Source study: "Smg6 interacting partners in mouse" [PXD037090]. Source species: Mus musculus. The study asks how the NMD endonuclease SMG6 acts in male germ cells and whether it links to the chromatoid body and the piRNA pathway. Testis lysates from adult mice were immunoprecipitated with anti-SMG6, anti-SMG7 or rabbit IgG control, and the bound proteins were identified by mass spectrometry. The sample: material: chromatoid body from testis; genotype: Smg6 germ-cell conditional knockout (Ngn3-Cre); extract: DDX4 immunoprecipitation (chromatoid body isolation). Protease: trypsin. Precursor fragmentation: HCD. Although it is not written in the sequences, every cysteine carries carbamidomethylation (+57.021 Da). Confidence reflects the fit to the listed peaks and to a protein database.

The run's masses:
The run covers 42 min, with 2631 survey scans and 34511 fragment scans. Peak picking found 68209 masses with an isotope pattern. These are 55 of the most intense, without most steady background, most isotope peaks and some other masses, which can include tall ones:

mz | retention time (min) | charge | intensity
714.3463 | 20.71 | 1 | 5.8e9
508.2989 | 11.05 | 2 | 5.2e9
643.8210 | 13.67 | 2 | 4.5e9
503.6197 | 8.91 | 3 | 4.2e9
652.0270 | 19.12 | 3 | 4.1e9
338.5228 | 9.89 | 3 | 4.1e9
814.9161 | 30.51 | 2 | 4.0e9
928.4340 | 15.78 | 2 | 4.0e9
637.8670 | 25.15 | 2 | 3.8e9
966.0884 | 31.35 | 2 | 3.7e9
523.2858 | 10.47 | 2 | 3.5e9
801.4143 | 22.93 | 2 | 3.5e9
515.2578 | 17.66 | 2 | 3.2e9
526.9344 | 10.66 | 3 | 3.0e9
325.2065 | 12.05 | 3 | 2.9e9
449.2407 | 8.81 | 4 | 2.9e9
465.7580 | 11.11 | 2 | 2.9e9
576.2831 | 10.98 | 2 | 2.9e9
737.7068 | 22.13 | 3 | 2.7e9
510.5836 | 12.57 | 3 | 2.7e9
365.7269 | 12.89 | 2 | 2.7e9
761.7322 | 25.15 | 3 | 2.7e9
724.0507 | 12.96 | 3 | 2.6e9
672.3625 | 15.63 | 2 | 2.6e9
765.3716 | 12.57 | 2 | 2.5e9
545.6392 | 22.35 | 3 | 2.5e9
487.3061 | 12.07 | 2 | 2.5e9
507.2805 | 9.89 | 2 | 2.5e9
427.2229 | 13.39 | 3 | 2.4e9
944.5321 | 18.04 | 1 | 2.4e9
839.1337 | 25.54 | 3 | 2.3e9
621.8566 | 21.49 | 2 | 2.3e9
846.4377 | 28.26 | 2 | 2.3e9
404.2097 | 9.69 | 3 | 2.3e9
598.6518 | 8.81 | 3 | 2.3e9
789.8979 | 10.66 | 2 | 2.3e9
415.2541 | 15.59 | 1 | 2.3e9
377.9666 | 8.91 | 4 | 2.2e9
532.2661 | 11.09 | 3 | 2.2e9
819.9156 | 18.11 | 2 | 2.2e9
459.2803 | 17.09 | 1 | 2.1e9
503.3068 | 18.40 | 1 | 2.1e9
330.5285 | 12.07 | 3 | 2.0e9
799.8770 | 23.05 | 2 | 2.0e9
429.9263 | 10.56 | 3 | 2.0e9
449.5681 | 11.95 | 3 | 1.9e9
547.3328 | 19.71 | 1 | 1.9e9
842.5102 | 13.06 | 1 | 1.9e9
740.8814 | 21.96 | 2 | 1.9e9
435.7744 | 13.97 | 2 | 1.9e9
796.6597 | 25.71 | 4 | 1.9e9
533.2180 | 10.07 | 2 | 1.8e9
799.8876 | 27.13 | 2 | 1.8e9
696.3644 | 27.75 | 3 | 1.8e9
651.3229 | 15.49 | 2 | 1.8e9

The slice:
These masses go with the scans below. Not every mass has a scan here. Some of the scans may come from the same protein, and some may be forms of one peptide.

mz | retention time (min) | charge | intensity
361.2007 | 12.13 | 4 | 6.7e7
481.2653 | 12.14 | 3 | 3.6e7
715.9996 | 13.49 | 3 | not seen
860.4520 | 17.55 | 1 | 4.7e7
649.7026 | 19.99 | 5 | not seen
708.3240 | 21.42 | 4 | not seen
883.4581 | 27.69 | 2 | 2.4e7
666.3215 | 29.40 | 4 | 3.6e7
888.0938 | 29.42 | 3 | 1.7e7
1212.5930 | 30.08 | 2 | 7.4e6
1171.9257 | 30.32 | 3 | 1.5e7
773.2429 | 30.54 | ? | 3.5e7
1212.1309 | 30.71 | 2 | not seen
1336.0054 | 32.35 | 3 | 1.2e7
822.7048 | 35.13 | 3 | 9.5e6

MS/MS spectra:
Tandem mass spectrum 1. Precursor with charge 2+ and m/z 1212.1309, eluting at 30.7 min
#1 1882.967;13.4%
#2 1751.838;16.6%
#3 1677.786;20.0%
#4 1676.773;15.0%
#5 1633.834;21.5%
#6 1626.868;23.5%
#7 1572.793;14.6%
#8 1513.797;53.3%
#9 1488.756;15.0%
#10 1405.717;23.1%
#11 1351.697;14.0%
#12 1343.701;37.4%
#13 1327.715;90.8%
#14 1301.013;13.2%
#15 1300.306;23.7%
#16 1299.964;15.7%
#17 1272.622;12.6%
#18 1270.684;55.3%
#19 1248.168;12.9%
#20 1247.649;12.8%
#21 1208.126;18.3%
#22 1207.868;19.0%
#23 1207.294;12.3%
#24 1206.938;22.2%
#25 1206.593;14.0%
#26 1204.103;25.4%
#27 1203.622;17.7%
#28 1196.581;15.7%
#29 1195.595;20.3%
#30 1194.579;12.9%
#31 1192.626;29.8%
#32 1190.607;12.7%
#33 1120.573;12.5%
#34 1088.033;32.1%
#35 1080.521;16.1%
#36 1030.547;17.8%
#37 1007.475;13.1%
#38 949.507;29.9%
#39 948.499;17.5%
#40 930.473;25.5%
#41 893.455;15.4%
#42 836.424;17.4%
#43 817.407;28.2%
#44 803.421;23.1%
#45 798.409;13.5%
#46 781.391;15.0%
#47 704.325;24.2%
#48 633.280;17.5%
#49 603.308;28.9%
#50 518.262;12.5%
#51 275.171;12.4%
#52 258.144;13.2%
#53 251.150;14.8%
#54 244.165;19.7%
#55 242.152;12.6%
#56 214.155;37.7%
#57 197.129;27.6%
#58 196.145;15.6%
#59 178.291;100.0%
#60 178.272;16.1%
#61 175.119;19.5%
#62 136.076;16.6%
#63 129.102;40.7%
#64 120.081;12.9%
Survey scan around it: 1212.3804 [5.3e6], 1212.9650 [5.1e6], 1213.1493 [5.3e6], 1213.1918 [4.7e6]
Possible sequences:
* TIDVDFVDINVGCPIDLVYKK | 60%
* YLVEEFPLEQGFTVVFHGRR | 10%
Source protein: tRNA-dihydrouridine(47) synthase [NAD(P)(+)]-like (Dus3l, Q91XI1), if the peptide is right
Fragment assignments for the first candidate:
#1 1882.967;13.4% [unknown]
#2 1751.838;16.6% [unknown]
#3 1677.786;20.0% [unknown]
#4 1676.773;15.0% [unknown]
#5 1633.834;21.5% [y(14)]
#6 1626.868;23.5% [unknown]
#7 1572.793;14.6% [unknown]
#8 1513.797;53.3% [unknown]
#9 1488.756;15.0% [unknown]
#10 1405.717;23.1% [unknown]
#11 1351.697;14.0% [unknown]
#12 1343.701;37.4% [unknown]
#13 1327.715;90.8% [unknown]
#14 1301.013;13.2% [unknown]
#15 1300.306;23.7% [unknown]
#16 1299.964;15.7% [unknown]
#17 1272.622;12.6% [unknown]
#18 1270.684;55.3% [unknown]
#19 1248.168;12.9% [unknown]
#20 1247.649;12.8% [unknown]
#21 1208.126;18.3% [unknown]
#22 1207.868;19.0% [unknown]
#23 1207.294;12.3% [unknown]
#24 1206.938;22.2% [unknown]
#25 1206.593;14.0% [unknown]
#26 1204.103;25.4% [unknown]
#27 1203.622;17.7% [precursor-NH3(2+)]
#28 1196.581;15.7% [unknown]
#29 1195.595;20.3% [unknown]
#30 1194.579;12.9% [unknown]
#31 1192.626;29.8% [y(10)]
#32 1190.607;12.7% [unknown]
#33 1120.573;12.5% [unknown]
#34 1088.033;32.1% [unknown]
#35 1080.521;16.1% [unknown]
#36 1030.547;17.8% [unknown]
#37 1007.475;13.1% [unknown]
#38 949.507;29.9% [unknown]
#39 948.499;17.5% [unknown]
#40 930.473;25.5% [unknown]
#41 893.455;15.4% [unknown]
#42 836.424;17.4% [unknown]
#43 817.407;28.2% [unknown]
#44 803.421;23.1% [unknown]
#45 798.409;13.5% [unknown]
#46 781.391;15.0% [unknown]
#47 704.325;24.2% [unknown]
#48 633.280;17.5% [unknown]
#49 603.308;28.9% [unknown]
#50 518.262;12.5% [unknown]
#51 275.171;12.4% [unknown]
#52 258.144;13.2% [unknown]
#53 251.150;14.8% [unknown]
#54 244.165;19.7% [unknown]
#55 242.152;12.6% [unknown]
#56 214.155;37.7% [unknown]
#57 197.129;27.6% [b(2)-H2O]
#58 196.145;15.6% [unknown]
#59 178.291;100.0% [unknown]
#60 178.272;16.1% [unknown]
#61 175.119;19.5% [unknown]
#62 136.076;16.6% [Y immonium]
#63 129.102;40.7% [y(1)-H2O]
#64 120.081;12.9% [F immonium]

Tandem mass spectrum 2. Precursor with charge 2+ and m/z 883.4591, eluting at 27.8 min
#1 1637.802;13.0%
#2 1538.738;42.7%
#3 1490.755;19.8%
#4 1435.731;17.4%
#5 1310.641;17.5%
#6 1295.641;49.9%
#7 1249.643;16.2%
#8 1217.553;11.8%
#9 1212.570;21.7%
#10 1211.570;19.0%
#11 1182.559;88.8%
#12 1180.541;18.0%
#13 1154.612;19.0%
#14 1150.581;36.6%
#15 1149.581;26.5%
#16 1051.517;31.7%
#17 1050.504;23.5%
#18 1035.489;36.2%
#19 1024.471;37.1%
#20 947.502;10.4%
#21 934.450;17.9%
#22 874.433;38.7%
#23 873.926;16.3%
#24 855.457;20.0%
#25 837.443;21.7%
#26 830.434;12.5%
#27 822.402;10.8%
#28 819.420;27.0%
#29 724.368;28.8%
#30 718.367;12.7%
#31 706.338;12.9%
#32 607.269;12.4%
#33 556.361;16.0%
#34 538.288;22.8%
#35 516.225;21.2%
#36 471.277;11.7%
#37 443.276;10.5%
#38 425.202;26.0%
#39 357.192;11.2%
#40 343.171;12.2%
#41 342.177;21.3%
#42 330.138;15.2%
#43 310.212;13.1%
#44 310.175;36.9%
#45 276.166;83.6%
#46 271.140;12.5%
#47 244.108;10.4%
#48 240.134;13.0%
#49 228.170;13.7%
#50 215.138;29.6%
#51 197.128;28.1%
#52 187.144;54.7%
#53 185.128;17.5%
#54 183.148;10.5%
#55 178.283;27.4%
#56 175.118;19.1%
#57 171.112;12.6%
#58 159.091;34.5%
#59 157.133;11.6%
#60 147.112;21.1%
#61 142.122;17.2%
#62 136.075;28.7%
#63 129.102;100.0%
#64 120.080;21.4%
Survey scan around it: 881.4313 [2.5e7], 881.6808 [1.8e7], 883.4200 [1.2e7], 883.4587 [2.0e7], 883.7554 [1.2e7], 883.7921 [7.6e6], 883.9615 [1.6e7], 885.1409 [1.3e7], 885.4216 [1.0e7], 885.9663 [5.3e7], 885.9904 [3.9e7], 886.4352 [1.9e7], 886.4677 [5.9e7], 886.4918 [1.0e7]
Possible sequences:
* KVGWIFTDLVSEDTR | 99%
Source protein: Nuclear protein localization protein 4 homolog (Nploc4, P60670)
Fragment assignments:
#1 1637.802;13.0% [y(14)]
#2 1538.738;42.7% [y(13)]
#3 1490.755;19.8% [b(13)]
#4 1435.731;17.4% [unknown]
#5 1310.641;17.5% [unknown]
#6 1295.641;49.9% [y(11)]
#7 1249.643;16.2% [unknown]
#8 1217.553;11.8% [unknown]
#9 1212.570;21.7% [unknown]
#10 1211.570;19.0% [unknown]
#11 1182.559;88.8% [y(10)]
#12 1180.541;18.0% [unknown]
#13 1154.612;19.0% [unknown]
#14 1150.581;36.6% [unknown]
#15 1149.581;26.5% [unknown]
#16 1051.517;31.7% [unknown]
#17 1050.504;23.5% [unknown]
#18 1035.489;36.2% [y(9)]
#19 1024.471;37.1% [unknown]
#20 947.502;10.4% [b(8)]
#21 934.450;17.9% [y(8)]
#22 874.433;38.7% [unknown]
#23 873.926;16.3% [unknown]
#24 855.457;20.0% [unknown]
#25 837.443;21.7% [unknown]
#26 830.434;12.5% [unknown]
#27 822.402;10.8% [unknown]
#28 819.420;27.0% [y(7)]
#29 724.368;28.8% [unknown]
#30 718.367;12.7% [unknown]
#31 706.338;12.9% [y(6)]
#32 607.269;12.4% [y(5)]
#33 556.361;16.0% [unknown]
#34 538.288;22.8% [unknown]
#35 516.225;21.2% [unknown]
#36 471.277;11.7% [b(4)]
#37 443.276;10.5% [a(4)]
#38 425.202;26.0% [unknown]
#39 357.192;11.2% [internal GWI]
#40 343.171;12.2% [unknown]
#41 342.177;21.3% [unknown]
#42 330.138;15.2% [unknown]
#43 310.212;13.1% [unknown]
#44 310.175;36.9% [unknown]
#45 276.166;83.6% [y(2)]
#46 271.140;12.5% [unknown]
#47 244.108;10.4% [unknown]
#48 240.134;13.0% [unknown]
#49 228.170;13.7% [b(2)]
#50 215.138;29.6% [unknown]
#51 197.128;28.1% [unknown]
#52 187.144;54.7% [unknown]
#53 185.128;17.5% [unknown]
#54 183.148;10.5% [unknown]
#55 178.283;27.4% [unknown]
#56 175.118;19.1% [y(1)]
#57 171.112;12.6% [unknown]
#58 159.091;34.5% [W immonium]
#59 157.133;11.6% [unknown]
#60 147.112;21.1% [unknown]
#61 142.122;17.2% [unknown]
#62 136.075;28.7% [unknown]
#63 129.102;100.0% [unknown]
#64 120.080;21.4% [F immonium]

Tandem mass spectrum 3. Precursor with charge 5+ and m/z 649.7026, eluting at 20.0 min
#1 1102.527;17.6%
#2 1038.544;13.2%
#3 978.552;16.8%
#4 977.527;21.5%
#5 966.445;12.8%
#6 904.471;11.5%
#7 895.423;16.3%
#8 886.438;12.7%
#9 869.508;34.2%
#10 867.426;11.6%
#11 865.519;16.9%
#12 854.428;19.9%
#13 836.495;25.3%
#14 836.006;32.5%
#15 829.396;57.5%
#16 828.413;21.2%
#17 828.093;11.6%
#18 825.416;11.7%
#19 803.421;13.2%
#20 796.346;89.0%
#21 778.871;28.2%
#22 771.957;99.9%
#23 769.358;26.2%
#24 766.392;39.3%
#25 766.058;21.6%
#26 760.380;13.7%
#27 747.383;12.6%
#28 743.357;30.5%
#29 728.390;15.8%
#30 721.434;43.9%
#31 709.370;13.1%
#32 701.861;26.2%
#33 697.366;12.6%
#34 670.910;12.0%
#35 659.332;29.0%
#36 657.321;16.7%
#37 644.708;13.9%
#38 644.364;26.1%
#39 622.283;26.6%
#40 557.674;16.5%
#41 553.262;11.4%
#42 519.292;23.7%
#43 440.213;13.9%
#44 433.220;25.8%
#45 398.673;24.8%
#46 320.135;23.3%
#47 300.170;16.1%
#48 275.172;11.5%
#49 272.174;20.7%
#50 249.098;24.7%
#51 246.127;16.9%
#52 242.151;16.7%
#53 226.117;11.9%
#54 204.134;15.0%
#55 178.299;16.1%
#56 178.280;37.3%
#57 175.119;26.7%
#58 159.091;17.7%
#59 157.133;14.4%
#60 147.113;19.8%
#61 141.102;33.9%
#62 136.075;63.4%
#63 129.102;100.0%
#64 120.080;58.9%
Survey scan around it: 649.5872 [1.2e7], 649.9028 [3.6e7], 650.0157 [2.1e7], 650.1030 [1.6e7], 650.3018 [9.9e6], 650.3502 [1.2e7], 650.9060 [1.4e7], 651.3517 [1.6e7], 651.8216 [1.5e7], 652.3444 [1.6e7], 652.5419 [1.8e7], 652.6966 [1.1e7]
Possible sequences:
* NKDTYFLSSEECITAGDFQNKHPNICR | 90%
Source protein: Nuclear protein localization protein 4 homolog (Nploc4, P60670)
Fragment assignments:
#1 1102.527;17.6% [unknown]
#2 1038.544;13.2% [y(8)]
#3 978.552;16.8% [unknown]
#4 977.527;21.5% [unknown]
#5 966.445;12.8% [unknown]
#6 904.471;11.5% [unknown]
#7 895.423;16.3% [unknown]
#8 886.438;12.7% [unknown]
#9 869.508;34.2% [unknown]
#10 867.426;11.6% [unknown]
#11 865.519;16.9% [unknown]
#12 854.428;19.9% [unknown]
#13 836.495;25.3% [unknown]
#14 836.006;32.5% [unknown]
#15 829.396;57.5% [y(14)(2+)]
#16 828.413;21.2% [unknown]
#17 828.093;11.6% [unknown]
#18 825.416;11.7% [unknown]
#19 803.421;13.2% [unknown]
#20 796.346;89.0% [unknown]
#21 778.871;28.2% [y(13)(2+)]
#22 771.957;99.9% [unknown]
#23 769.358;26.2% [b(6)]
#24 766.392;39.3% [unknown]
#25 766.058;21.6% [unknown]
#26 760.380;13.7% [unknown]
#27 747.383;12.6% [unknown]
#28 743.357;30.5% [y(12)(2+)]
#29 728.390;15.8% [unknown]
#30 721.434;43.9% [unknown]
#31 709.370;13.1% [unknown]
#32 701.861;26.2% [unknown]
#33 697.366;12.6% [unknown]
#34 670.910;12.0% [unknown]
#35 659.332;29.0% [y(5)]
#36 657.321;16.7% [y(10)(2+)]
#37 644.708;13.9% [unknown]
#38 644.364;26.1% [unknown]
#39 622.283;26.6% [b(5)]
#40 557.674;16.5% [unknown]
#41 553.262;11.4% [y(14)(3+)]
#42 519.292;23.7% [unknown]
#43 440.213;13.9% [unknown]
#44 433.220;25.8% [unknown]
#45 398.673;24.8% [unknown]
#46 320.135;23.3% [unknown]
#47 300.170;16.1% [unknown]
#48 275.172;11.5% [unknown]
#49 272.174;20.7% [unknown]
#50 249.098;24.7% [unknown]
#51 246.127;16.9% [unknown]
#52 242.151;16.7% [unknown]
#53 226.117;11.9% [b(2)-NH3]
#54 204.134;15.0% [unknown]
#55 178.299;16.1% [unknown]
#56 178.280;37.3% [unknown]
#57 175.119;26.7% [y(1)]
#58 159.091;17.7% [unknown]
#59 157.133;14.4% [unknown]
#60 147.113;19.8% [unknown]
#61 141.102;33.9% [unknown]
#62 136.075;63.4% [Y immonium]
#63 129.102;100.0% [unknown]
#64 120.080;58.9% [F immonium]

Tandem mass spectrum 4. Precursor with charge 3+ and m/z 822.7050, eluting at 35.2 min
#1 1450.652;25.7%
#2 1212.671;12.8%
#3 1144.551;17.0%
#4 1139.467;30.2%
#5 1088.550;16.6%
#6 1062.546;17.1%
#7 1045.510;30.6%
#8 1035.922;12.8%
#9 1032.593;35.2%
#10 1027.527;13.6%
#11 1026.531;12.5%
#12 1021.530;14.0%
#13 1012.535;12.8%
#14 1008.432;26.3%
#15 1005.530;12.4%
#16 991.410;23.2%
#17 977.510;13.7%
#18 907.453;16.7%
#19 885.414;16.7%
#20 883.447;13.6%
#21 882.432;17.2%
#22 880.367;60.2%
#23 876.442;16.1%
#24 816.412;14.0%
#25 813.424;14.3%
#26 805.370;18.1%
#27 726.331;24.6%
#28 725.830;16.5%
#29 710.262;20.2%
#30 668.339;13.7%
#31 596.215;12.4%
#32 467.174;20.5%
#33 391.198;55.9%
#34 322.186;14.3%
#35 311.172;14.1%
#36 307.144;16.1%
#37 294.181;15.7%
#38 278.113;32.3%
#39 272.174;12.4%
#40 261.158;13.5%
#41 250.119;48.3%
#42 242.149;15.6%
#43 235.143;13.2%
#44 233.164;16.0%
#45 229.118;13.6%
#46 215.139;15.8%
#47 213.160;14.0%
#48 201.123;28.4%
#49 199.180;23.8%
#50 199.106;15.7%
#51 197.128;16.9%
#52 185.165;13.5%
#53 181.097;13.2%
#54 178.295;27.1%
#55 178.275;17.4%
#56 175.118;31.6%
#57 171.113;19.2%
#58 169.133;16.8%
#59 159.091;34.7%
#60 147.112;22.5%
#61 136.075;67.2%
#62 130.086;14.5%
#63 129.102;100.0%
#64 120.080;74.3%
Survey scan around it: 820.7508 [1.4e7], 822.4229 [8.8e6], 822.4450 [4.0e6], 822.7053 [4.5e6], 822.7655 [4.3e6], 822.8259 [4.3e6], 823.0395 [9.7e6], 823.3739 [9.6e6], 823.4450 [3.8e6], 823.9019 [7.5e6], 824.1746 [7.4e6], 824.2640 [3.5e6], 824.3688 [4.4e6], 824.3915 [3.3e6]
Possible sequences:
* NYLMTYVMPTLMQGLNECCK | 99%
Source protein: Adenylate kinase 7 (Ak7, Q9D2H2)
Fragment assignments:
#1 1450.652;25.7% [y(12)]
#2 1212.671;12.8% [unknown]
#3 1144.551;17.0% [unknown]
#4 1139.467;30.2% [y(9)]
#5 1088.550;16.6% [unknown]
#6 1062.546;17.1% [unknown]
#7 1045.510;30.6% [unknown]
#8 1035.922;12.8% [unknown]
#9 1032.593;35.2% [unknown]
#10 1027.527;13.6% [unknown]
#11 1026.531;12.5% [unknown]
#12 1021.530;14.0% [unknown]
#13 1012.535;12.8% [unknown]
#14 1008.432;26.3% [y(8)]
#15 1005.530;12.4% [unknown]
#16 991.410;23.2% [unknown]
#17 977.510;13.7% [unknown]
#18 907.453;16.7% [unknown]
#19 885.414;16.7% [b(7)]
#20 883.447;13.6% [unknown]
#21 882.432;17.2% [unknown]
#22 880.367;60.2% [y(7)]
#23 876.442;16.1% [unknown]
#24 816.412;14.0% [unknown]
#25 813.424;14.3% [unknown]
#26 805.370;18.1% [unknown]
#27 726.331;24.6% [y(12)(2+) M+1]
#28 725.830;16.5% [y(12)(2+)]
#29 710.262;20.2% [y(5)]
#30 668.339;13.7% [unknown]
#31 596.215;12.4% [y(4)]
#32 467.174;20.5% [y(3)]
#33 391.198;55.9% [b(3)]
#34 322.186;14.3% [unknown]
#35 311.172;14.1% [unknown]
#36 307.144;16.1% [y(2)]
#37 294.181;15.7% [unknown]
#38 278.113;32.3% [b(2)]
#39 272.174;12.4% [unknown]
#40 261.158;13.5% [unknown]
#41 250.119;48.3% [a(2)]
#42 242.149;15.6% [unknown]
#43 235.143;13.2% [unknown]
#44 233.164;16.0% [unknown]
#45 229.118;13.6% [unknown]
#46 215.139;15.8% [unknown]
#47 213.160;14.0% [unknown]
#48 201.123;28.4% [unknown]
#49 199.180;23.8% [unknown]
#50 199.106;15.7% [unknown]
#51 197.128;16.9% [unknown]
#52 185.165;13.5% [unknown]
#53 181.097;13.2% [unknown]
#54 178.295;27.1% [unknown]
#55 178.275;17.4% [unknown]
#56 175.118;31.6% [unknown]
#57 171.113;19.2% [unknown]
#58 169.133;16.8% [unknown]
#59 159.091;34.7% [unknown]
#60 147.112;22.5% [y(1)]
#61 136.075;67.2% [Y immonium]
#62 130.086;14.5% [y(1)-NH3]
#63 129.102;100.0% [y(1)-H2O]
#64 120.080;74.3% [unknown]

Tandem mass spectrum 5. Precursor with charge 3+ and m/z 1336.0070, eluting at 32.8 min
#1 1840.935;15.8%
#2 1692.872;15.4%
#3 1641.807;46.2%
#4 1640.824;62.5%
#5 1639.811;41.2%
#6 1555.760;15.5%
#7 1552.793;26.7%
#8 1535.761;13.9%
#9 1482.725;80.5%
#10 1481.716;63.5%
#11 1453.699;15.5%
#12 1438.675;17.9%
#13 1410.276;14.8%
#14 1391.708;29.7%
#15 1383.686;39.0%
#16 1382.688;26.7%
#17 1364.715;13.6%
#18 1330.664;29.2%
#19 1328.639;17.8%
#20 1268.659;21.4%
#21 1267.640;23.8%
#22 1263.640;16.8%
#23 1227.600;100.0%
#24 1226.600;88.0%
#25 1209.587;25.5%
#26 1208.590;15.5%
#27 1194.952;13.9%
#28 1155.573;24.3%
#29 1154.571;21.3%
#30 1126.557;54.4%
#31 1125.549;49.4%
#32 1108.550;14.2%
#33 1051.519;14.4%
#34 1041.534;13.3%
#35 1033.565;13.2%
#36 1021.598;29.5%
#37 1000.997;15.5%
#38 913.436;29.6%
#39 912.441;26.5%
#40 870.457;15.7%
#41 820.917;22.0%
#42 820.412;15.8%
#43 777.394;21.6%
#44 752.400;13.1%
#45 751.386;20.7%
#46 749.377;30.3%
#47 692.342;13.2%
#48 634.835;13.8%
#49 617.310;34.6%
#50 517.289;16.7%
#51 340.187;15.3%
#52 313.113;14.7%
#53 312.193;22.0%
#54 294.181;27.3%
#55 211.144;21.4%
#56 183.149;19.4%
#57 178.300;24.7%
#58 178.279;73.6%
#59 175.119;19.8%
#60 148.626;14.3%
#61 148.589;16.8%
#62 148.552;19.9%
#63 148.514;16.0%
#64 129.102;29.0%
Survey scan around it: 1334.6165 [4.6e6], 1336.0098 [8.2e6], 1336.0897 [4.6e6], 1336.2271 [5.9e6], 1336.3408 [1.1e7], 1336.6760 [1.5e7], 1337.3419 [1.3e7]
Possible sequences:
* TMTTRTVQPVPMGPDGLPVDASAVSNNYIQTLGRDFR isolated at M+1 | 40%
* AGAGMITQHSSTASPVNRIVQM[Oxidation]SGNSLPRGSSSGFKPFK | 15%
Source protein: Catenin delta-1 (Ctnnd1, P30999), if the peptide is right
Fragment assignments for the first candidate:
#1 1840.935;15.8% [y(16)]
#2 1692.872;15.4% [unknown]
#3 1641.807;46.2% [unknown]
#4 1640.824;62.5% [unknown]
#5 1639.811;41.2% [unknown]
#6 1555.760;15.5% [unknown]
#7 1552.793;26.7% [unknown]
#8 1535.761;13.9% [unknown]
#9 1482.725;80.5% [unknown]
#10 1481.716;63.5% [unknown]
#11 1453.699;15.5% [unknown]
#12 1438.675;17.9% [unknown]
#13 1410.276;14.8% [unknown]
#14 1391.708;29.7% [unknown]
#15 1383.686;39.0% [b(13)-NH3]
#16 1382.688;26.7% [b(13)-H2O]
#17 1364.715;13.6% [y(11)-H2O]
#18 1330.664;29.2% [unknown]
#19 1328.639;17.8% [unknown]
#20 1268.659;21.4% [y(10)]
#21 1267.640;23.8% [unknown]
#22 1263.640;16.8% [unknown]
#23 1227.600;100.0% [unknown]
#24 1226.600;88.0% [unknown]
#25 1209.587;25.5% [unknown]
#26 1208.590;15.5% [unknown]
#27 1194.952;13.9% [unknown]
#28 1155.573;24.3% [unknown]
#29 1154.571;21.3% [unknown]
#30 1126.557;54.4% [b(22)(2+)]
#31 1125.549;49.4% [unknown]
#32 1108.550;14.2% [unknown]
#33 1051.519;14.4% [unknown]
#34 1041.534;13.3% [unknown]
#35 1033.565;13.2% [unknown]
#36 1021.598;29.5% [unknown]
#37 1000.997;15.5% [unknown]
#38 913.436;29.6% [unknown]
#39 912.441;26.5% [y(16)-NH3(2+)]
#40 870.457;15.7% [unknown]
#41 820.917;22.0% [unknown]
#42 820.412;15.8% [unknown]
#43 777.394;21.6% [unknown]
#44 752.400;13.1% [unknown]
#45 751.386;20.7% [unknown]
#46 749.377;30.3% [b(14)(2+)]
#47 692.342;13.2% [b(6)]
#48 634.835;13.8% [y(10)(2+)]
#49 617.310;34.6% [unknown]
#50 517.289;16.7% [unknown]
#51 340.187;15.3% [unknown]
#52 313.113;14.7% [unknown]
#53 312.193;22.0% [unknown]
#54 294.181;27.3% [unknown]
#55 211.144;21.4% [unknown]
#56 183.149;19.4% [unknown]
#57 178.300;24.7% [unknown]
#58 178.279;73.6% [unknown]
#59 175.119;19.8% [y(1)]
#60 148.626;14.3% [unknown]
#61 148.589;16.8% [unknown]
#62 148.552;19.9% [unknown]
#63 148.514;16.0% [unknown]
#64 129.102;29.0% [unknown]

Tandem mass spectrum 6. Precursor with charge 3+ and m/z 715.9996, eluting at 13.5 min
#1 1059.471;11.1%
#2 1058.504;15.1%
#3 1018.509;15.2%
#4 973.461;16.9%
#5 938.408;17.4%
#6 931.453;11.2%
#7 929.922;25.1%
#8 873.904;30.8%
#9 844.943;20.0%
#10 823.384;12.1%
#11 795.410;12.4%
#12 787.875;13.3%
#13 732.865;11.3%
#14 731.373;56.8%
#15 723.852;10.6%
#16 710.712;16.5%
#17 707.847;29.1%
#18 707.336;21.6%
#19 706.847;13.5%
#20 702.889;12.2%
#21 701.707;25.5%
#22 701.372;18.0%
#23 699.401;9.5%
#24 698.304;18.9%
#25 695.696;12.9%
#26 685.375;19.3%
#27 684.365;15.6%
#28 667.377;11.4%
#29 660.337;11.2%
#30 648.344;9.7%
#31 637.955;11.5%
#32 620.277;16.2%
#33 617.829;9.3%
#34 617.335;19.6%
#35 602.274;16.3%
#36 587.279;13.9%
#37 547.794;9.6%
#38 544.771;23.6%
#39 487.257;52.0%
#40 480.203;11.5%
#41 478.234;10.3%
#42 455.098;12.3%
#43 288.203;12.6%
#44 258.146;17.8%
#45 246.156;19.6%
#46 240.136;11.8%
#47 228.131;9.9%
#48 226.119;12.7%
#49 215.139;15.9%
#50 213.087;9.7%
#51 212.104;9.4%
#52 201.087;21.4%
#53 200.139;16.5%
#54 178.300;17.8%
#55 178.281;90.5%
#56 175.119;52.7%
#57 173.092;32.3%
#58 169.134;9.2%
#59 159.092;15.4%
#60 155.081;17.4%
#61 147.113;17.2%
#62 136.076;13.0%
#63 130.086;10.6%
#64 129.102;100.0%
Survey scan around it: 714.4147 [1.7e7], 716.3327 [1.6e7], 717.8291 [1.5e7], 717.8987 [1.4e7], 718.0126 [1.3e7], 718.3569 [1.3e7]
Possible sequences:
* EAAQTAELEHKEAMEMAEK | 90%
Source protein: Adenylate kinase 7 (Ak7, Q9D2H2)
Fragment assignments:
#1 1059.471;11.1% [unknown]
#2 1058.504;15.1% [unknown]
#3 1018.509;15.2% [unknown]
#4 973.461;16.9% [y(17)(2+)]
#5 938.408;17.4% [y(8)]
#6 931.453;11.2% [unknown]
#7 929.922;25.1% [unknown]
#8 873.904;30.8% [y(15)(2+)]
#9 844.943;20.0% [unknown]
#10 823.384;12.1% [y(14)(2+)]
#11 795.410;12.4% [unknown]
#12 787.875;13.3% [y(13)(2+)]
#13 732.865;11.3% [unknown]
#14 731.373;56.8% [unknown]
#15 723.852;10.6% [unknown]
#16 710.712;16.5% [unknown]
#17 707.847;29.1% [unknown]
#18 707.336;21.6% [unknown]
#19 706.847;13.5% [unknown]
#20 702.889;12.2% [unknown]
#21 701.707;25.5% [unknown]
#22 701.372;18.0% [unknown]
#23 699.401;9.5% [unknown]
#24 698.304;18.9% [unknown]
#25 695.696;12.9% [unknown]
#26 685.375;19.3% [unknown]
#27 684.365;15.6% [unknown]
#28 667.377;11.4% [unknown]
#29 660.337;11.2% [unknown]
#30 648.344;9.7% [unknown]
#31 637.955;11.5% [unknown]
#32 620.277;16.2% [unknown]
#33 617.829;9.3% [unknown]
#34 617.335;19.6% [unknown]
#35 602.274;16.3% [y(10)(2+)]
#36 587.279;13.9% [unknown]
#37 547.794;9.6% [unknown]
#38 544.771;23.6% [unknown]
#39 487.257;52.0% [unknown]
#40 480.203;11.5% [unknown]
#41 478.234;10.3% [y(4)]
#42 455.098;12.3% [unknown]
#43 288.203;12.6% [unknown]
#44 258.146;17.8% [y(2)-H2O]
#45 246.156;19.6% [unknown]
#46 240.136;11.8% [unknown]
#47 228.131;9.9% [unknown]
#48 226.119;12.7% [unknown]
#49 215.139;15.9% [unknown]
#50 213.087;9.7% [unknown]
#51 212.104;9.4% [unknown]
#52 201.087;21.4% [b(2)]
#53 200.139;16.5% [unknown]
#54 178.300;17.8% [unknown]
#55 178.281;90.5% [unknown]
#56 175.119;52.7% [unknown]
#57 173.092;32.3% [a(2)]
#58 169.134;9.2% [unknown]
#59 159.092;15.4% [unknown]
#60 155.081;17.4% [unknown]
#61 147.113;17.2% [y(1)]
#62 136.076;13.0% [unknown]
#63 130.086;10.6% [y(1)-NH3]
#64 129.102;100.0% [y(1)-H2O]

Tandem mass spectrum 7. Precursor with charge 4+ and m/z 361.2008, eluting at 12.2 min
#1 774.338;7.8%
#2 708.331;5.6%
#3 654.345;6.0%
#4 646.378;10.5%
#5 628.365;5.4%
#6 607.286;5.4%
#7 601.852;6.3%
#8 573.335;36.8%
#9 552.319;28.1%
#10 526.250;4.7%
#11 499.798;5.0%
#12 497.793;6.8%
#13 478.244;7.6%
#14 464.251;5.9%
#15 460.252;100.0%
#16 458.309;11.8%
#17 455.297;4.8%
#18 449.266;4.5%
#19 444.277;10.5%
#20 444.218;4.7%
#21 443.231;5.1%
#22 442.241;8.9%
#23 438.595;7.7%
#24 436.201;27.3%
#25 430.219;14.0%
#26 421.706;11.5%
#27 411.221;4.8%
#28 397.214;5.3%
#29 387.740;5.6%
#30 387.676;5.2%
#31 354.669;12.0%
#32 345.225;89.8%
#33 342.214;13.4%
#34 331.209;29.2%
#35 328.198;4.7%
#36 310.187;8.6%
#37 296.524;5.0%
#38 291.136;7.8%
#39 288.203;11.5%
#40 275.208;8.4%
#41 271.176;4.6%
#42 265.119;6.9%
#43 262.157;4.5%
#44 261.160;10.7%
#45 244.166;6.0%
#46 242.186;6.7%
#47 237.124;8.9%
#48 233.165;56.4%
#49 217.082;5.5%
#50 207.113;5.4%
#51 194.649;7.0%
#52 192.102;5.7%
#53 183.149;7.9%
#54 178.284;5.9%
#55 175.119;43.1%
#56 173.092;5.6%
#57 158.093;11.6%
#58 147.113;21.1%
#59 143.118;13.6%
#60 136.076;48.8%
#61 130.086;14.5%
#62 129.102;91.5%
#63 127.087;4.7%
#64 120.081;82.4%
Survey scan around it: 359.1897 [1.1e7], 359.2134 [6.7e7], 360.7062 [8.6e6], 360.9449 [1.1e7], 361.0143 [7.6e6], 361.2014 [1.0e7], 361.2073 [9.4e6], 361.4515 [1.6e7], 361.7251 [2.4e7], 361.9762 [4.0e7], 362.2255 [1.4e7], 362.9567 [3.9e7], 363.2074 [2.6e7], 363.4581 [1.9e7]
Possible sequences:
* YTEHKDIPLGIR | 99%
Source protein: Nuclear protein localization protein 4 homolog (Nploc4, P60670)
Fragment assignments:
#1 774.338;7.8% [b(6)]
#2 708.331;5.6% [unknown]
#3 654.345;6.0% [unknown]
#4 646.378;10.5% [unknown]
#5 628.365;5.4% [unknown]
#6 607.286;5.4% [unknown]
#7 601.852;6.3% [unknown]
#8 573.335;36.8% [unknown]
#9 552.319;28.1% [unknown]
#10 526.250;4.7% [unknown]
#11 499.798;5.0% [unknown]
#12 497.793;6.8% [unknown]
#13 478.244;7.6% [unknown]
#14 464.251;5.9% [unknown]
#15 460.252;100.0% [unknown]
#16 458.309;11.8% [y(4)]
#17 455.297;4.8% [unknown]
#18 449.266;4.5% [unknown]
#19 444.277;10.5% [unknown]
#20 444.218;4.7% [b(7)(2+)]
#21 443.231;5.1% [unknown]
#22 442.241;8.9% [unknown]
#23 438.595;7.7% [unknown]
#24 436.201;27.3% [unknown]
#25 430.219;14.0% [unknown]
#26 421.706;11.5% [unknown]
#27 411.221;4.8% [unknown]
#28 397.214;5.3% [unknown]
#29 387.740;5.6% [unknown]
#30 387.676;5.2% [b(6)(2+)]
#31 354.669;12.0% [unknown]
#32 345.225;89.8% [y(3)]
#33 342.214;13.4% [unknown]
#34 331.209;29.2% [unknown]
#35 328.198;4.7% [y(3)-NH3]
#36 310.187;8.6% [unknown]
#37 296.524;5.0% [unknown]
#38 291.136;7.8% [unknown]
#39 288.203;11.5% [y(2)]
#40 275.208;8.4% [unknown]
#41 271.176;4.6% [y(2)-NH3]
#42 265.119;6.9% [b(2)]
#43 262.157;4.5% [unknown]
#44 261.160;10.7% [unknown]
#45 244.166;6.0% [unknown]
#46 242.186;6.7% [unknown]
#47 237.124;8.9% [a(2)]
#48 233.165;56.4% [unknown]
#49 217.082;5.5% [unknown]
#50 207.113;5.4% [unknown]
#51 194.649;7.0% [unknown]
#52 192.102;5.7% [unknown]
#53 183.149;7.9% [unknown]
#54 178.284;5.9% [unknown]
#55 175.119;43.1% [y(1)]
#56 173.092;5.6% [unknown]
#57 158.093;11.6% [y(1)-NH3]
#58 147.113;21.1% [unknown]
#59 143.118;13.6% [unknown]
#60 136.076;48.8% [Y immonium]
#61 130.086;14.5% [unknown]
#62 129.102;91.5% [unknown]
#63 127.087;4.7% [unknown]
#64 120.081;82.4% [unknown]

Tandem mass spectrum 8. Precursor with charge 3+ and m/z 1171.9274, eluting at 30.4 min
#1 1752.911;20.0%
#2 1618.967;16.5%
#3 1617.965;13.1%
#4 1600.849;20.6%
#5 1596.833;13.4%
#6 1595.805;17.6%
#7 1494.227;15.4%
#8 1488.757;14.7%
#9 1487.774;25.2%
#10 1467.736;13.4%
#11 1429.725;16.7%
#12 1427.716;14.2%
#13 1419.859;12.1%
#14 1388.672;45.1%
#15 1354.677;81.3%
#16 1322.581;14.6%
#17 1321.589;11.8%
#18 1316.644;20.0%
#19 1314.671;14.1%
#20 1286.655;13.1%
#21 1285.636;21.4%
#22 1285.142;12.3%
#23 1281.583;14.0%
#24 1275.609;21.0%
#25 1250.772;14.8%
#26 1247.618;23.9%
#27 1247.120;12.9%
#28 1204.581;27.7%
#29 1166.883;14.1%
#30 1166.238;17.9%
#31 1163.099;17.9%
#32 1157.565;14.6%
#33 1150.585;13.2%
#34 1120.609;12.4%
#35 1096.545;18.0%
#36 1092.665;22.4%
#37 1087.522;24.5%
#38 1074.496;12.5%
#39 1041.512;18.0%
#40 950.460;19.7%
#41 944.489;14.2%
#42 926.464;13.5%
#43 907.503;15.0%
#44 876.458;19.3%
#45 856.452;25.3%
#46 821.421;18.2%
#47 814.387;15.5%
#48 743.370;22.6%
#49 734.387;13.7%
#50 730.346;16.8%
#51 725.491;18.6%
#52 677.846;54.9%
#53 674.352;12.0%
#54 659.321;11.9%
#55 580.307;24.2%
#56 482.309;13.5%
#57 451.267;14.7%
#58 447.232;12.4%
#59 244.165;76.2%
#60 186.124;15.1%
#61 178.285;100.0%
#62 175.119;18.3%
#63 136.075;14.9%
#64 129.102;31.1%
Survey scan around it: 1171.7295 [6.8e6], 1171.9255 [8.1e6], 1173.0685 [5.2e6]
Possible sequences:
* KSEQWATIEQLCSTVGVQLPGLHEFGAVGGSAR isolated at M+1 | 90%
Source protein: Nuclear protein localization protein 4 homolog (Nploc4, P60670)
Fragment assignments:
#1 1752.911;20.0% [unknown]
#2 1618.967;16.5% [unknown]
#3 1617.965;13.1% [unknown]
#4 1600.849;20.6% [unknown]
#5 1596.833;13.4% [unknown]
#6 1595.805;17.6% [y(16)]
#7 1494.227;15.4% [unknown]
#8 1488.757;14.7% [unknown]
#9 1487.774;25.2% [unknown]
#10 1467.736;13.4% [y(15)]
#11 1429.725;16.7% [unknown]
#12 1427.716;14.2% [y(28)(2+)]
#13 1419.859;12.1% [unknown]
#14 1388.672;45.1% [unknown]
#15 1354.677;81.3% [y(14)]
#16 1322.581;14.6% [unknown]
#17 1321.589;11.8% [unknown]
#18 1316.644;20.0% [unknown]
#19 1314.671;14.1% [b(11)]
#20 1286.655;13.1% [unknown]
#21 1285.636;21.4% [y(25)(2+) M+1]
#22 1285.142;12.3% [y(25)(2+)]
#23 1281.583;14.0% [unknown]
#24 1275.609;21.0% [unknown]
#25 1250.772;14.8% [unknown]
#26 1247.618;23.9% [unknown]
#27 1247.120;12.9% [unknown]
#28 1204.581;27.7% [unknown]
#29 1166.883;14.1% [unknown]
#30 1166.238;17.9% [unknown]
#31 1163.099;17.9% [unknown]
#32 1157.565;14.6% [unknown]
#33 1150.585;13.2% [unknown]
#34 1120.609;12.4% [unknown]
#35 1096.545;18.0% [unknown]
#36 1092.665;22.4% [unknown]
#37 1087.522;24.5% [y(11)]
#38 1074.496;12.5% [unknown]
#39 1041.512;18.0% [unknown]
#40 950.460;19.7% [y(10)]
#41 944.489;14.2% [b(8)]
#42 926.464;13.5% [b(8)-H2O]
#43 907.503;15.0% [unknown]
#44 876.458;19.3% [y(18)(2+)]
#45 856.452;25.3% [unknown]
#46 821.421;18.2% [y(9)]
#47 814.387;15.5% [b(7)-NH3]
#48 743.370;22.6% [unknown]
#49 734.387;13.7% [y(15)(2+)]
#50 730.346;16.8% [b(6)]
#51 725.491;18.6% [unknown]
#52 677.846;54.9% [y(14)(2+)]
#53 674.352;12.0% [y(8)]
#54 659.321;11.9% [b(5)]
#55 580.307;24.2% [unknown]
#56 482.309;13.5% [unknown]
#57 451.267;14.7% [unknown]
#58 447.232;12.4% [y(5)]
#59 244.165;76.2% [unknown]
#60 186.124;15.1% [unknown]
#61 178.285;100.0% [unknown]
#62 175.119;18.3% [y(1)]
#63 136.075;14.9% [unknown]
#64 129.102;31.1% [unknown]

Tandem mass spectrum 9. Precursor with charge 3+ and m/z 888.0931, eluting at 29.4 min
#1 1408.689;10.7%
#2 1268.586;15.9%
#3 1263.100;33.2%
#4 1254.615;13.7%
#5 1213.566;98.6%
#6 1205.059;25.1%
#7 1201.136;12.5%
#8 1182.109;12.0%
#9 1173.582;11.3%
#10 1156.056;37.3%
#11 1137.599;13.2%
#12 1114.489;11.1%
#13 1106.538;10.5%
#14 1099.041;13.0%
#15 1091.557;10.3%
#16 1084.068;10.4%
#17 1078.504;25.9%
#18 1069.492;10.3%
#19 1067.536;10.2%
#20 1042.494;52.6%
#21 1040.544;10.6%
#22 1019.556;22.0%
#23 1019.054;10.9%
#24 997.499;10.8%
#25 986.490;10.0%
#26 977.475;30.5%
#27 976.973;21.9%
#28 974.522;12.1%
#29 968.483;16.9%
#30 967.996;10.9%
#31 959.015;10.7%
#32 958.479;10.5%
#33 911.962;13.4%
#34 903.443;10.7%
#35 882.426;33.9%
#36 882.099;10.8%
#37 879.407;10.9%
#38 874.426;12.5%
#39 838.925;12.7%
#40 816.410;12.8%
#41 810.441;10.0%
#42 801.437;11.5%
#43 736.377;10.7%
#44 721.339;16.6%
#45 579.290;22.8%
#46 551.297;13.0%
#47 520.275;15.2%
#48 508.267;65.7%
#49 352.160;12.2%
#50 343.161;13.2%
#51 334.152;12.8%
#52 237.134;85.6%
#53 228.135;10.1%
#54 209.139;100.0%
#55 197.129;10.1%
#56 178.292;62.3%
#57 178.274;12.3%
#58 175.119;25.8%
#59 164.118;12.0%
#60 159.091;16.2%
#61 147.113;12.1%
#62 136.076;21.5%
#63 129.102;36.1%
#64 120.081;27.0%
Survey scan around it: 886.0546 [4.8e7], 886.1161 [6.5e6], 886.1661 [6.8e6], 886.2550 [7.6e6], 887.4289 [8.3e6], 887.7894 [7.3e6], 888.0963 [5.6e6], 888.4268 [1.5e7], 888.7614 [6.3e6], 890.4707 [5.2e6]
Possible sequences:
* HVDNIMFENHTVADRFLDFWR | 99%
Source protein: Nuclear protein localization protein 4 homolog (Nploc4, P60670)
Fragment assignments:
#1 1408.689;10.7% [y(11)-NH3]
#2 1268.586;15.9% [unknown]
#3 1263.100;33.2% [y(20)(2+)]
#4 1254.615;13.7% [unknown]
#5 1213.566;98.6% [y(19)(2+)]
#6 1205.059;25.1% [y(19)-NH3(2+)]
#7 1201.136;12.5% [unknown]
#8 1182.109;12.0% [unknown]
#9 1173.582;11.3% [unknown]
#10 1156.056;37.3% [y(18)(2+)]
#11 1137.599;13.2% [unknown]
#12 1114.489;11.1% [unknown]
#13 1106.538;10.5% [unknown]
#14 1099.041;13.0% [y(17)(2+)]
#15 1091.557;10.3% [unknown]
#16 1084.068;10.4% [unknown]
#17 1078.504;25.9% [unknown]
#18 1069.492;10.3% [b(18)-NH3(2+)]
#19 1067.536;10.2% [unknown]
#20 1042.494;52.6% [y(16)(2+)]
#21 1040.544;10.6% [unknown]
#22 1019.556;22.0% [unknown]
#23 1019.054;10.9% [unknown]
#24 997.499;10.8% [unknown]
#25 986.490;10.0% [unknown]
#26 977.475;30.5% [y(15)(2+) M+1]
#27 976.973;21.9% [y(15)(2+)]
#28 974.522;12.1% [unknown]
#29 968.483;16.9% [unknown]
#30 967.996;10.9% [unknown]
#31 959.015;10.7% [unknown]
#32 958.479;10.5% [unknown]
#33 911.962;13.4% [unknown]
#34 903.443;10.7% [y(14)(2+)]
#35 882.426;33.9% [precursor-NH3(3+)]
#36 882.099;10.8% [precursor-H2O(3+)]
#37 879.407;10.9% [unknown]
#38 874.426;12.5% [unknown]
#39 838.925;12.7% [y(13)(2+)]
#40 816.410;12.8% [unknown]
#41 810.441;10.0% [unknown]
#42 801.437;11.5% [unknown]
#43 736.377;10.7% [y(5)]
#44 721.339;16.6% [unknown]
#45 579.290;22.8% [b(5)]
#46 551.297;13.0% [a(5)]
#47 520.275;15.2% [y(7)(2+)]
#48 508.267;65.7% [y(3)]
#49 352.160;12.2% [b(3)]
#50 343.161;13.2% [internal DNI]
#51 334.152;12.8% [b(3)-H2O]
#52 237.134;85.6% [b(2)]
#53 228.135;10.1% [internal NI]
#54 209.139;100.0% [a(2)]
#55 197.129;10.1% [unknown]
#56 178.292;62.3% [unknown]
#57 178.274;12.3% [unknown]
#58 175.119;25.8% [y(1)]
#59 164.118;12.0% [unknown]
#60 159.091;16.2% [W immonium]
#61 147.113;12.1% [unknown]
#62 136.076;21.5% [unknown]
#63 129.102;36.1% [unknown]
#64 120.081;27.0% [F immonium]

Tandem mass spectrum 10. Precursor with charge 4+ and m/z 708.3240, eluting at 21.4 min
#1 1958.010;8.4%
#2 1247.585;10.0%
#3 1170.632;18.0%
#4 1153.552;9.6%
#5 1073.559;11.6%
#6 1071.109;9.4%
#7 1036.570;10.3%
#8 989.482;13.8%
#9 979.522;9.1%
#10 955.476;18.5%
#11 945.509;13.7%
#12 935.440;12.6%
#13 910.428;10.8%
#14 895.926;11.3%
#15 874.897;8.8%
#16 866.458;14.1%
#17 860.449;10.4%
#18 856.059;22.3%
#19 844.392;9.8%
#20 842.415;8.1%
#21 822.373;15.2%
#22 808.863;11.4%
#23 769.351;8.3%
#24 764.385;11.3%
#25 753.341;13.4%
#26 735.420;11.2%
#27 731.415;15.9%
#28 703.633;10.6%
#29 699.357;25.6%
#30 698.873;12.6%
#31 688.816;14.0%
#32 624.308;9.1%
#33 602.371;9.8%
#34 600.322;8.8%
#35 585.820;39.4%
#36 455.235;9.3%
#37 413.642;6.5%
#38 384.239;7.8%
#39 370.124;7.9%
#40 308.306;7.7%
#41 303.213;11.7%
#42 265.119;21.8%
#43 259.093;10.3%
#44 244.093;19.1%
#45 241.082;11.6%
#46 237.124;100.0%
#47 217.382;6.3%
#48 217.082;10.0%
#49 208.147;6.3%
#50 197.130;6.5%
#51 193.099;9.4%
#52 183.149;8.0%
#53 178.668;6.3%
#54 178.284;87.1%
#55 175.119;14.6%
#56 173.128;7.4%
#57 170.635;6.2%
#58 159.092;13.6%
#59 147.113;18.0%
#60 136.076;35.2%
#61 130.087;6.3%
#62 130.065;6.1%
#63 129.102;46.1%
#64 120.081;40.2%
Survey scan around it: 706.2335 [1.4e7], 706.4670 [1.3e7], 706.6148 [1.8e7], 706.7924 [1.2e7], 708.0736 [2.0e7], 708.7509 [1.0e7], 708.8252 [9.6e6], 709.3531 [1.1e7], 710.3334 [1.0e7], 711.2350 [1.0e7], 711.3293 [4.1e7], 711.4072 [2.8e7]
Possible sequences:
* TYDQAKDLFNQEEEEEEEEIRGK isolated at M+1 | 98%
Source protein: Adenylate kinase 7 (Ak7, Q9D2H2)
Fragment assignments:
#1 1958.010;8.4% [unknown]
#2 1247.585;10.0% [y(10)]
#3 1170.632;18.0% [unknown]
#4 1153.552;9.6% [unknown]
#5 1073.559;11.6% [unknown]
#6 1071.109;9.4% [unknown]
#7 1036.570;10.3% [unknown]
#8 989.482;13.8% [y(8)]
#9 979.522;9.1% [unknown]
#10 955.476;18.5% [unknown]
#11 945.509;13.7% [unknown]
#12 935.440;12.6% [b(8)]
#13 910.428;10.8% [unknown]
#14 895.926;11.3% [unknown]
#15 874.897;8.8% [unknown]
#16 866.458;14.1% [unknown]
#17 860.449;10.4% [y(7)]
#18 856.059;22.3% [unknown]
#19 844.392;9.8% [unknown]
#20 842.415;8.1% [unknown]
#21 822.373;15.2% [b(7)]
#22 808.863;11.4% [y(13)-NH3(2+)]
#23 769.351;8.3% [unknown]
#24 764.385;11.3% [unknown]
#25 753.341;13.4% [y(12)(2+)]
#26 735.420;11.2% [unknown]
#27 731.415;15.9% [y(6)]
#28 703.633;10.6% [unknown]
#29 699.357;25.6% [unknown]
#30 698.873;12.6% [unknown]
#31 688.816;14.0% [y(11)(2+)]
#32 624.308;9.1% [unknown]
#33 602.371;9.8% [y(5)]
#34 600.322;8.8% [unknown]
#35 585.820;39.4% [unknown]
#36 455.235;9.3% [unknown]
#37 413.642;6.5% [unknown]
#38 384.239;7.8% [unknown]
#39 370.124;7.9% [unknown]
#40 308.306;7.7% [unknown]
#41 303.213;11.7% [unknown]
#42 265.119;21.8% [b(2)]
#43 259.093;10.3% [unknown]
#44 244.093;19.1% [unknown]
#45 241.082;11.6% [unknown]
#46 237.124;100.0% [a(2)]
#47 217.382;6.3% [unknown]
#48 217.082;10.0% [unknown]
#49 208.147;6.3% [unknown]
#50 197.130;6.5% [unknown]
#51 193.099;9.4% [unknown]
#52 183.149;8.0% [unknown]
#53 178.668;6.3% [unknown]
#54 178.284;87.1% [unknown]
#55 175.119;14.6% [unknown]
#56 173.128;7.4% [unknown]
#57 170.635;6.2% [unknown]
#58 159.092;13.6% [unknown]
#59 147.113;18.0% [y(1)]
#60 136.076;35.2% [Y immonium]
#61 130.087;6.3% [y(1)-NH3]
#62 130.065;6.1% [unknown]
#63 129.102;46.1% [y(1)-H2O]
#64 120.081;40.2% [F immonium]

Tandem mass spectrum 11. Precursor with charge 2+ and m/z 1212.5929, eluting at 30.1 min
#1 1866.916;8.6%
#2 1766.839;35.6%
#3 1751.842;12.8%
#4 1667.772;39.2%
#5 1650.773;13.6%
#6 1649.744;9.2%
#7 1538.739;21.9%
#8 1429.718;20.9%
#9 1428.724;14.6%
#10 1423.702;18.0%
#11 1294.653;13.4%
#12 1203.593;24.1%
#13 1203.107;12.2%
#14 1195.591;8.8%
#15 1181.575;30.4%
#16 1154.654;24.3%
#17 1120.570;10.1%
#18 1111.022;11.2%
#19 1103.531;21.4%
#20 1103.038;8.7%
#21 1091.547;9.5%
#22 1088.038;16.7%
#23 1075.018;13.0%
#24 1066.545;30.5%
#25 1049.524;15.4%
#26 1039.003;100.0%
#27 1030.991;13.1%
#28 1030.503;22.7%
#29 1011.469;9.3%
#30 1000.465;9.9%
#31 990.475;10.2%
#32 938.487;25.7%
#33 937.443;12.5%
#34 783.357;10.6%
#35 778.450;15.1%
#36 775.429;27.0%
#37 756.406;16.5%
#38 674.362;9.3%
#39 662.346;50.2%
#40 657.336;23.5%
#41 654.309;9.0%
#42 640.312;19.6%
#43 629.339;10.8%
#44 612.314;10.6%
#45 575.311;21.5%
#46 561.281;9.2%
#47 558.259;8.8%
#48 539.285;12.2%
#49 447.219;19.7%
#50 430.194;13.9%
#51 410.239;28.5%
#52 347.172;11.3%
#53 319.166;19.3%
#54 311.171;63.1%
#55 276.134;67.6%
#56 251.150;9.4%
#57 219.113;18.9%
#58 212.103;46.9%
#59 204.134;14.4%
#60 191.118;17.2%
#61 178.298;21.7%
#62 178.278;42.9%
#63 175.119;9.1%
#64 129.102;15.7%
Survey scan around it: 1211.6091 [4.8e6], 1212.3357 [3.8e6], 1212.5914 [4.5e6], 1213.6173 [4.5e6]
Possible sequences:
* AFGAPNVVEDEIDQYLSKQDGK isolated at M+1 | 99%
Source protein: Nuclear protein localization protein 4 homolog (Nploc4, P60670)
Fragment assignments:
#1 1866.916;8.6% [unknown]
#2 1766.839;35.6% [y(15)]
#3 1751.842;12.8% [unknown]
#4 1667.772;39.2% [y(14)]
#5 1650.773;13.6% [y(14)-NH3]
#6 1649.744;9.2% [y(14)-H2O]
#7 1538.739;21.9% [y(13)]
#8 1429.718;20.9% [unknown]
#9 1428.724;14.6% [unknown]
#10 1423.702;18.0% [y(12)]
#11 1294.653;13.4% [y(11)]
#12 1203.593;24.1% [precursor-NH3(2+)]
#13 1203.107;12.2% [unknown]
#14 1195.591;8.8% [unknown]
#15 1181.575;30.4% [y(10)]
#16 1154.654;24.3% [unknown]
#17 1120.570;10.1% [unknown]
#18 1111.022;11.2% [unknown]
#19 1103.531;21.4% [y(20)(2+) M+1]
#20 1103.038;8.7% [y(20)(2+)]
#21 1091.547;9.5% [unknown]
#22 1088.038;16.7% [unknown]
#23 1075.018;13.0% [unknown]
#24 1066.545;30.5% [y(9)]
#25 1049.524;15.4% [y(9)-NH3]
#26 1039.003;100.0% [y(18)(2+)]
#27 1030.991;13.1% [unknown]
#28 1030.503;22.7% [y(18)-NH3(2+)]
#29 1011.469;9.3% [unknown]
#30 1000.465;9.9% [b(10)]
#31 990.475;10.2% [y(17)(2+)]
#32 938.487;25.7% [y(8)]
#33 937.443;12.5% [unknown]
#34 783.357;10.6% [unknown]
#35 778.450;15.1% [unknown]
#36 775.429;27.0% [y(7)]
#37 756.406;16.5% [b(8)]
#38 674.362;9.3% [unknown]
#39 662.346;50.2% [y(6)]
#40 657.336;23.5% [b(7)]
#41 654.309;9.0% [internal PNVVED]
#42 640.312;19.6% [b(7)-NH3]
#43 629.339;10.8% [a(7)]
#44 612.314;10.6% [unknown]
#45 575.311;21.5% [y(5)]
#46 561.281;9.2% [unknown]
#47 558.259;8.8% [b(6)]
#48 539.285;12.2% [internal PNVVE]
#49 447.219;19.7% [y(4)]
#50 430.194;13.9% [y(4)-NH3]
#51 410.239;28.5% [internal PNVV]
#52 347.172;11.3% [b(4)]
#53 319.166;19.3% [y(3)]
#54 311.171;63.1% [internal PNV]
#55 276.134;67.6% [b(3)]
#56 251.150;9.4% [unknown]
#57 219.113;18.9% [b(2)]
#58 212.103;46.9% [internal PN]
#59 204.134;14.4% [y(2)]
#60 191.118;17.2% [a(2)]
#61 178.298;21.7% [unknown]
#62 178.278;42.9% [unknown]
#63 175.119;9.1% [unknown]
#64 129.102;15.7% [y(1)-H2O]

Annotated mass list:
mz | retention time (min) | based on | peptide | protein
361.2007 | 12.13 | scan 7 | YTEHKDIPLGIR | Nploc4
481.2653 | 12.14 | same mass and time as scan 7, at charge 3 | YTEHKDIPLGIR | Nploc4
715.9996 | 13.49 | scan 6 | EAAQTAELEHKEAMEMAEK | Ak7
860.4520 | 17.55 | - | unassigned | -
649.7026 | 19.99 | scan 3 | NKDTYFLSSEECITAGDFQNKHPNICR | Nploc4
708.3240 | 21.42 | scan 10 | TYDQAKDLFNQEEEEEEEEIRGK isolated at M+1 | Ak7
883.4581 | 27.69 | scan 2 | KVGWIFTDLVSEDTR | Nploc4
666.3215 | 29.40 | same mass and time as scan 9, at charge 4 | HVDNIMFENHTVADRFLDFWR | Nploc4
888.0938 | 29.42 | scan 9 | HVDNIMFENHTVADRFLDFWR | Nploc4
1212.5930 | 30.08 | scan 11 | AFGAPNVVEDEIDQYLSKQDGK isolated at M+1 | Nploc4
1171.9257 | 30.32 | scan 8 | KSEQWATIEQLCSTVGVQLPGLHEFGAVGGSAR isolated at M+1 | Nploc4
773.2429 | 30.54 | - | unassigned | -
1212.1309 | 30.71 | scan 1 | TIDVDFVDINVGCPIDLVYKK (uncertain) | Dus3l, if the peptide is right
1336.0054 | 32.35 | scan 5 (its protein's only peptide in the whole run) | TMTTRTVQPVPMGPDGLPVDASAVSNNYIQTLGRDFR isolated at M+1 (only a guess) | Ctnnd1, if the peptide is right (rests on one peptide)
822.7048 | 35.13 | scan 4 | NYLMTYVMPTLMQGLNECCK | Ak7

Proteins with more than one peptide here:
- Scans 2, 3, 7, 8, 9 and 11: 6 peptides of Nuclear protein localization protein 4 homolog (Nploc4, P60670). These scans cover residues 99-120, 222-242, 256-267, 307-321, 330-356 and 545-577 of its 608 residues.
- Scans 4, 6 and 10: 3 peptides of Adenylate kinase 7 (Ak7, Q9D2H2). These scans cover residues 377-399, 524-542 and 573-592 of its 614 residues.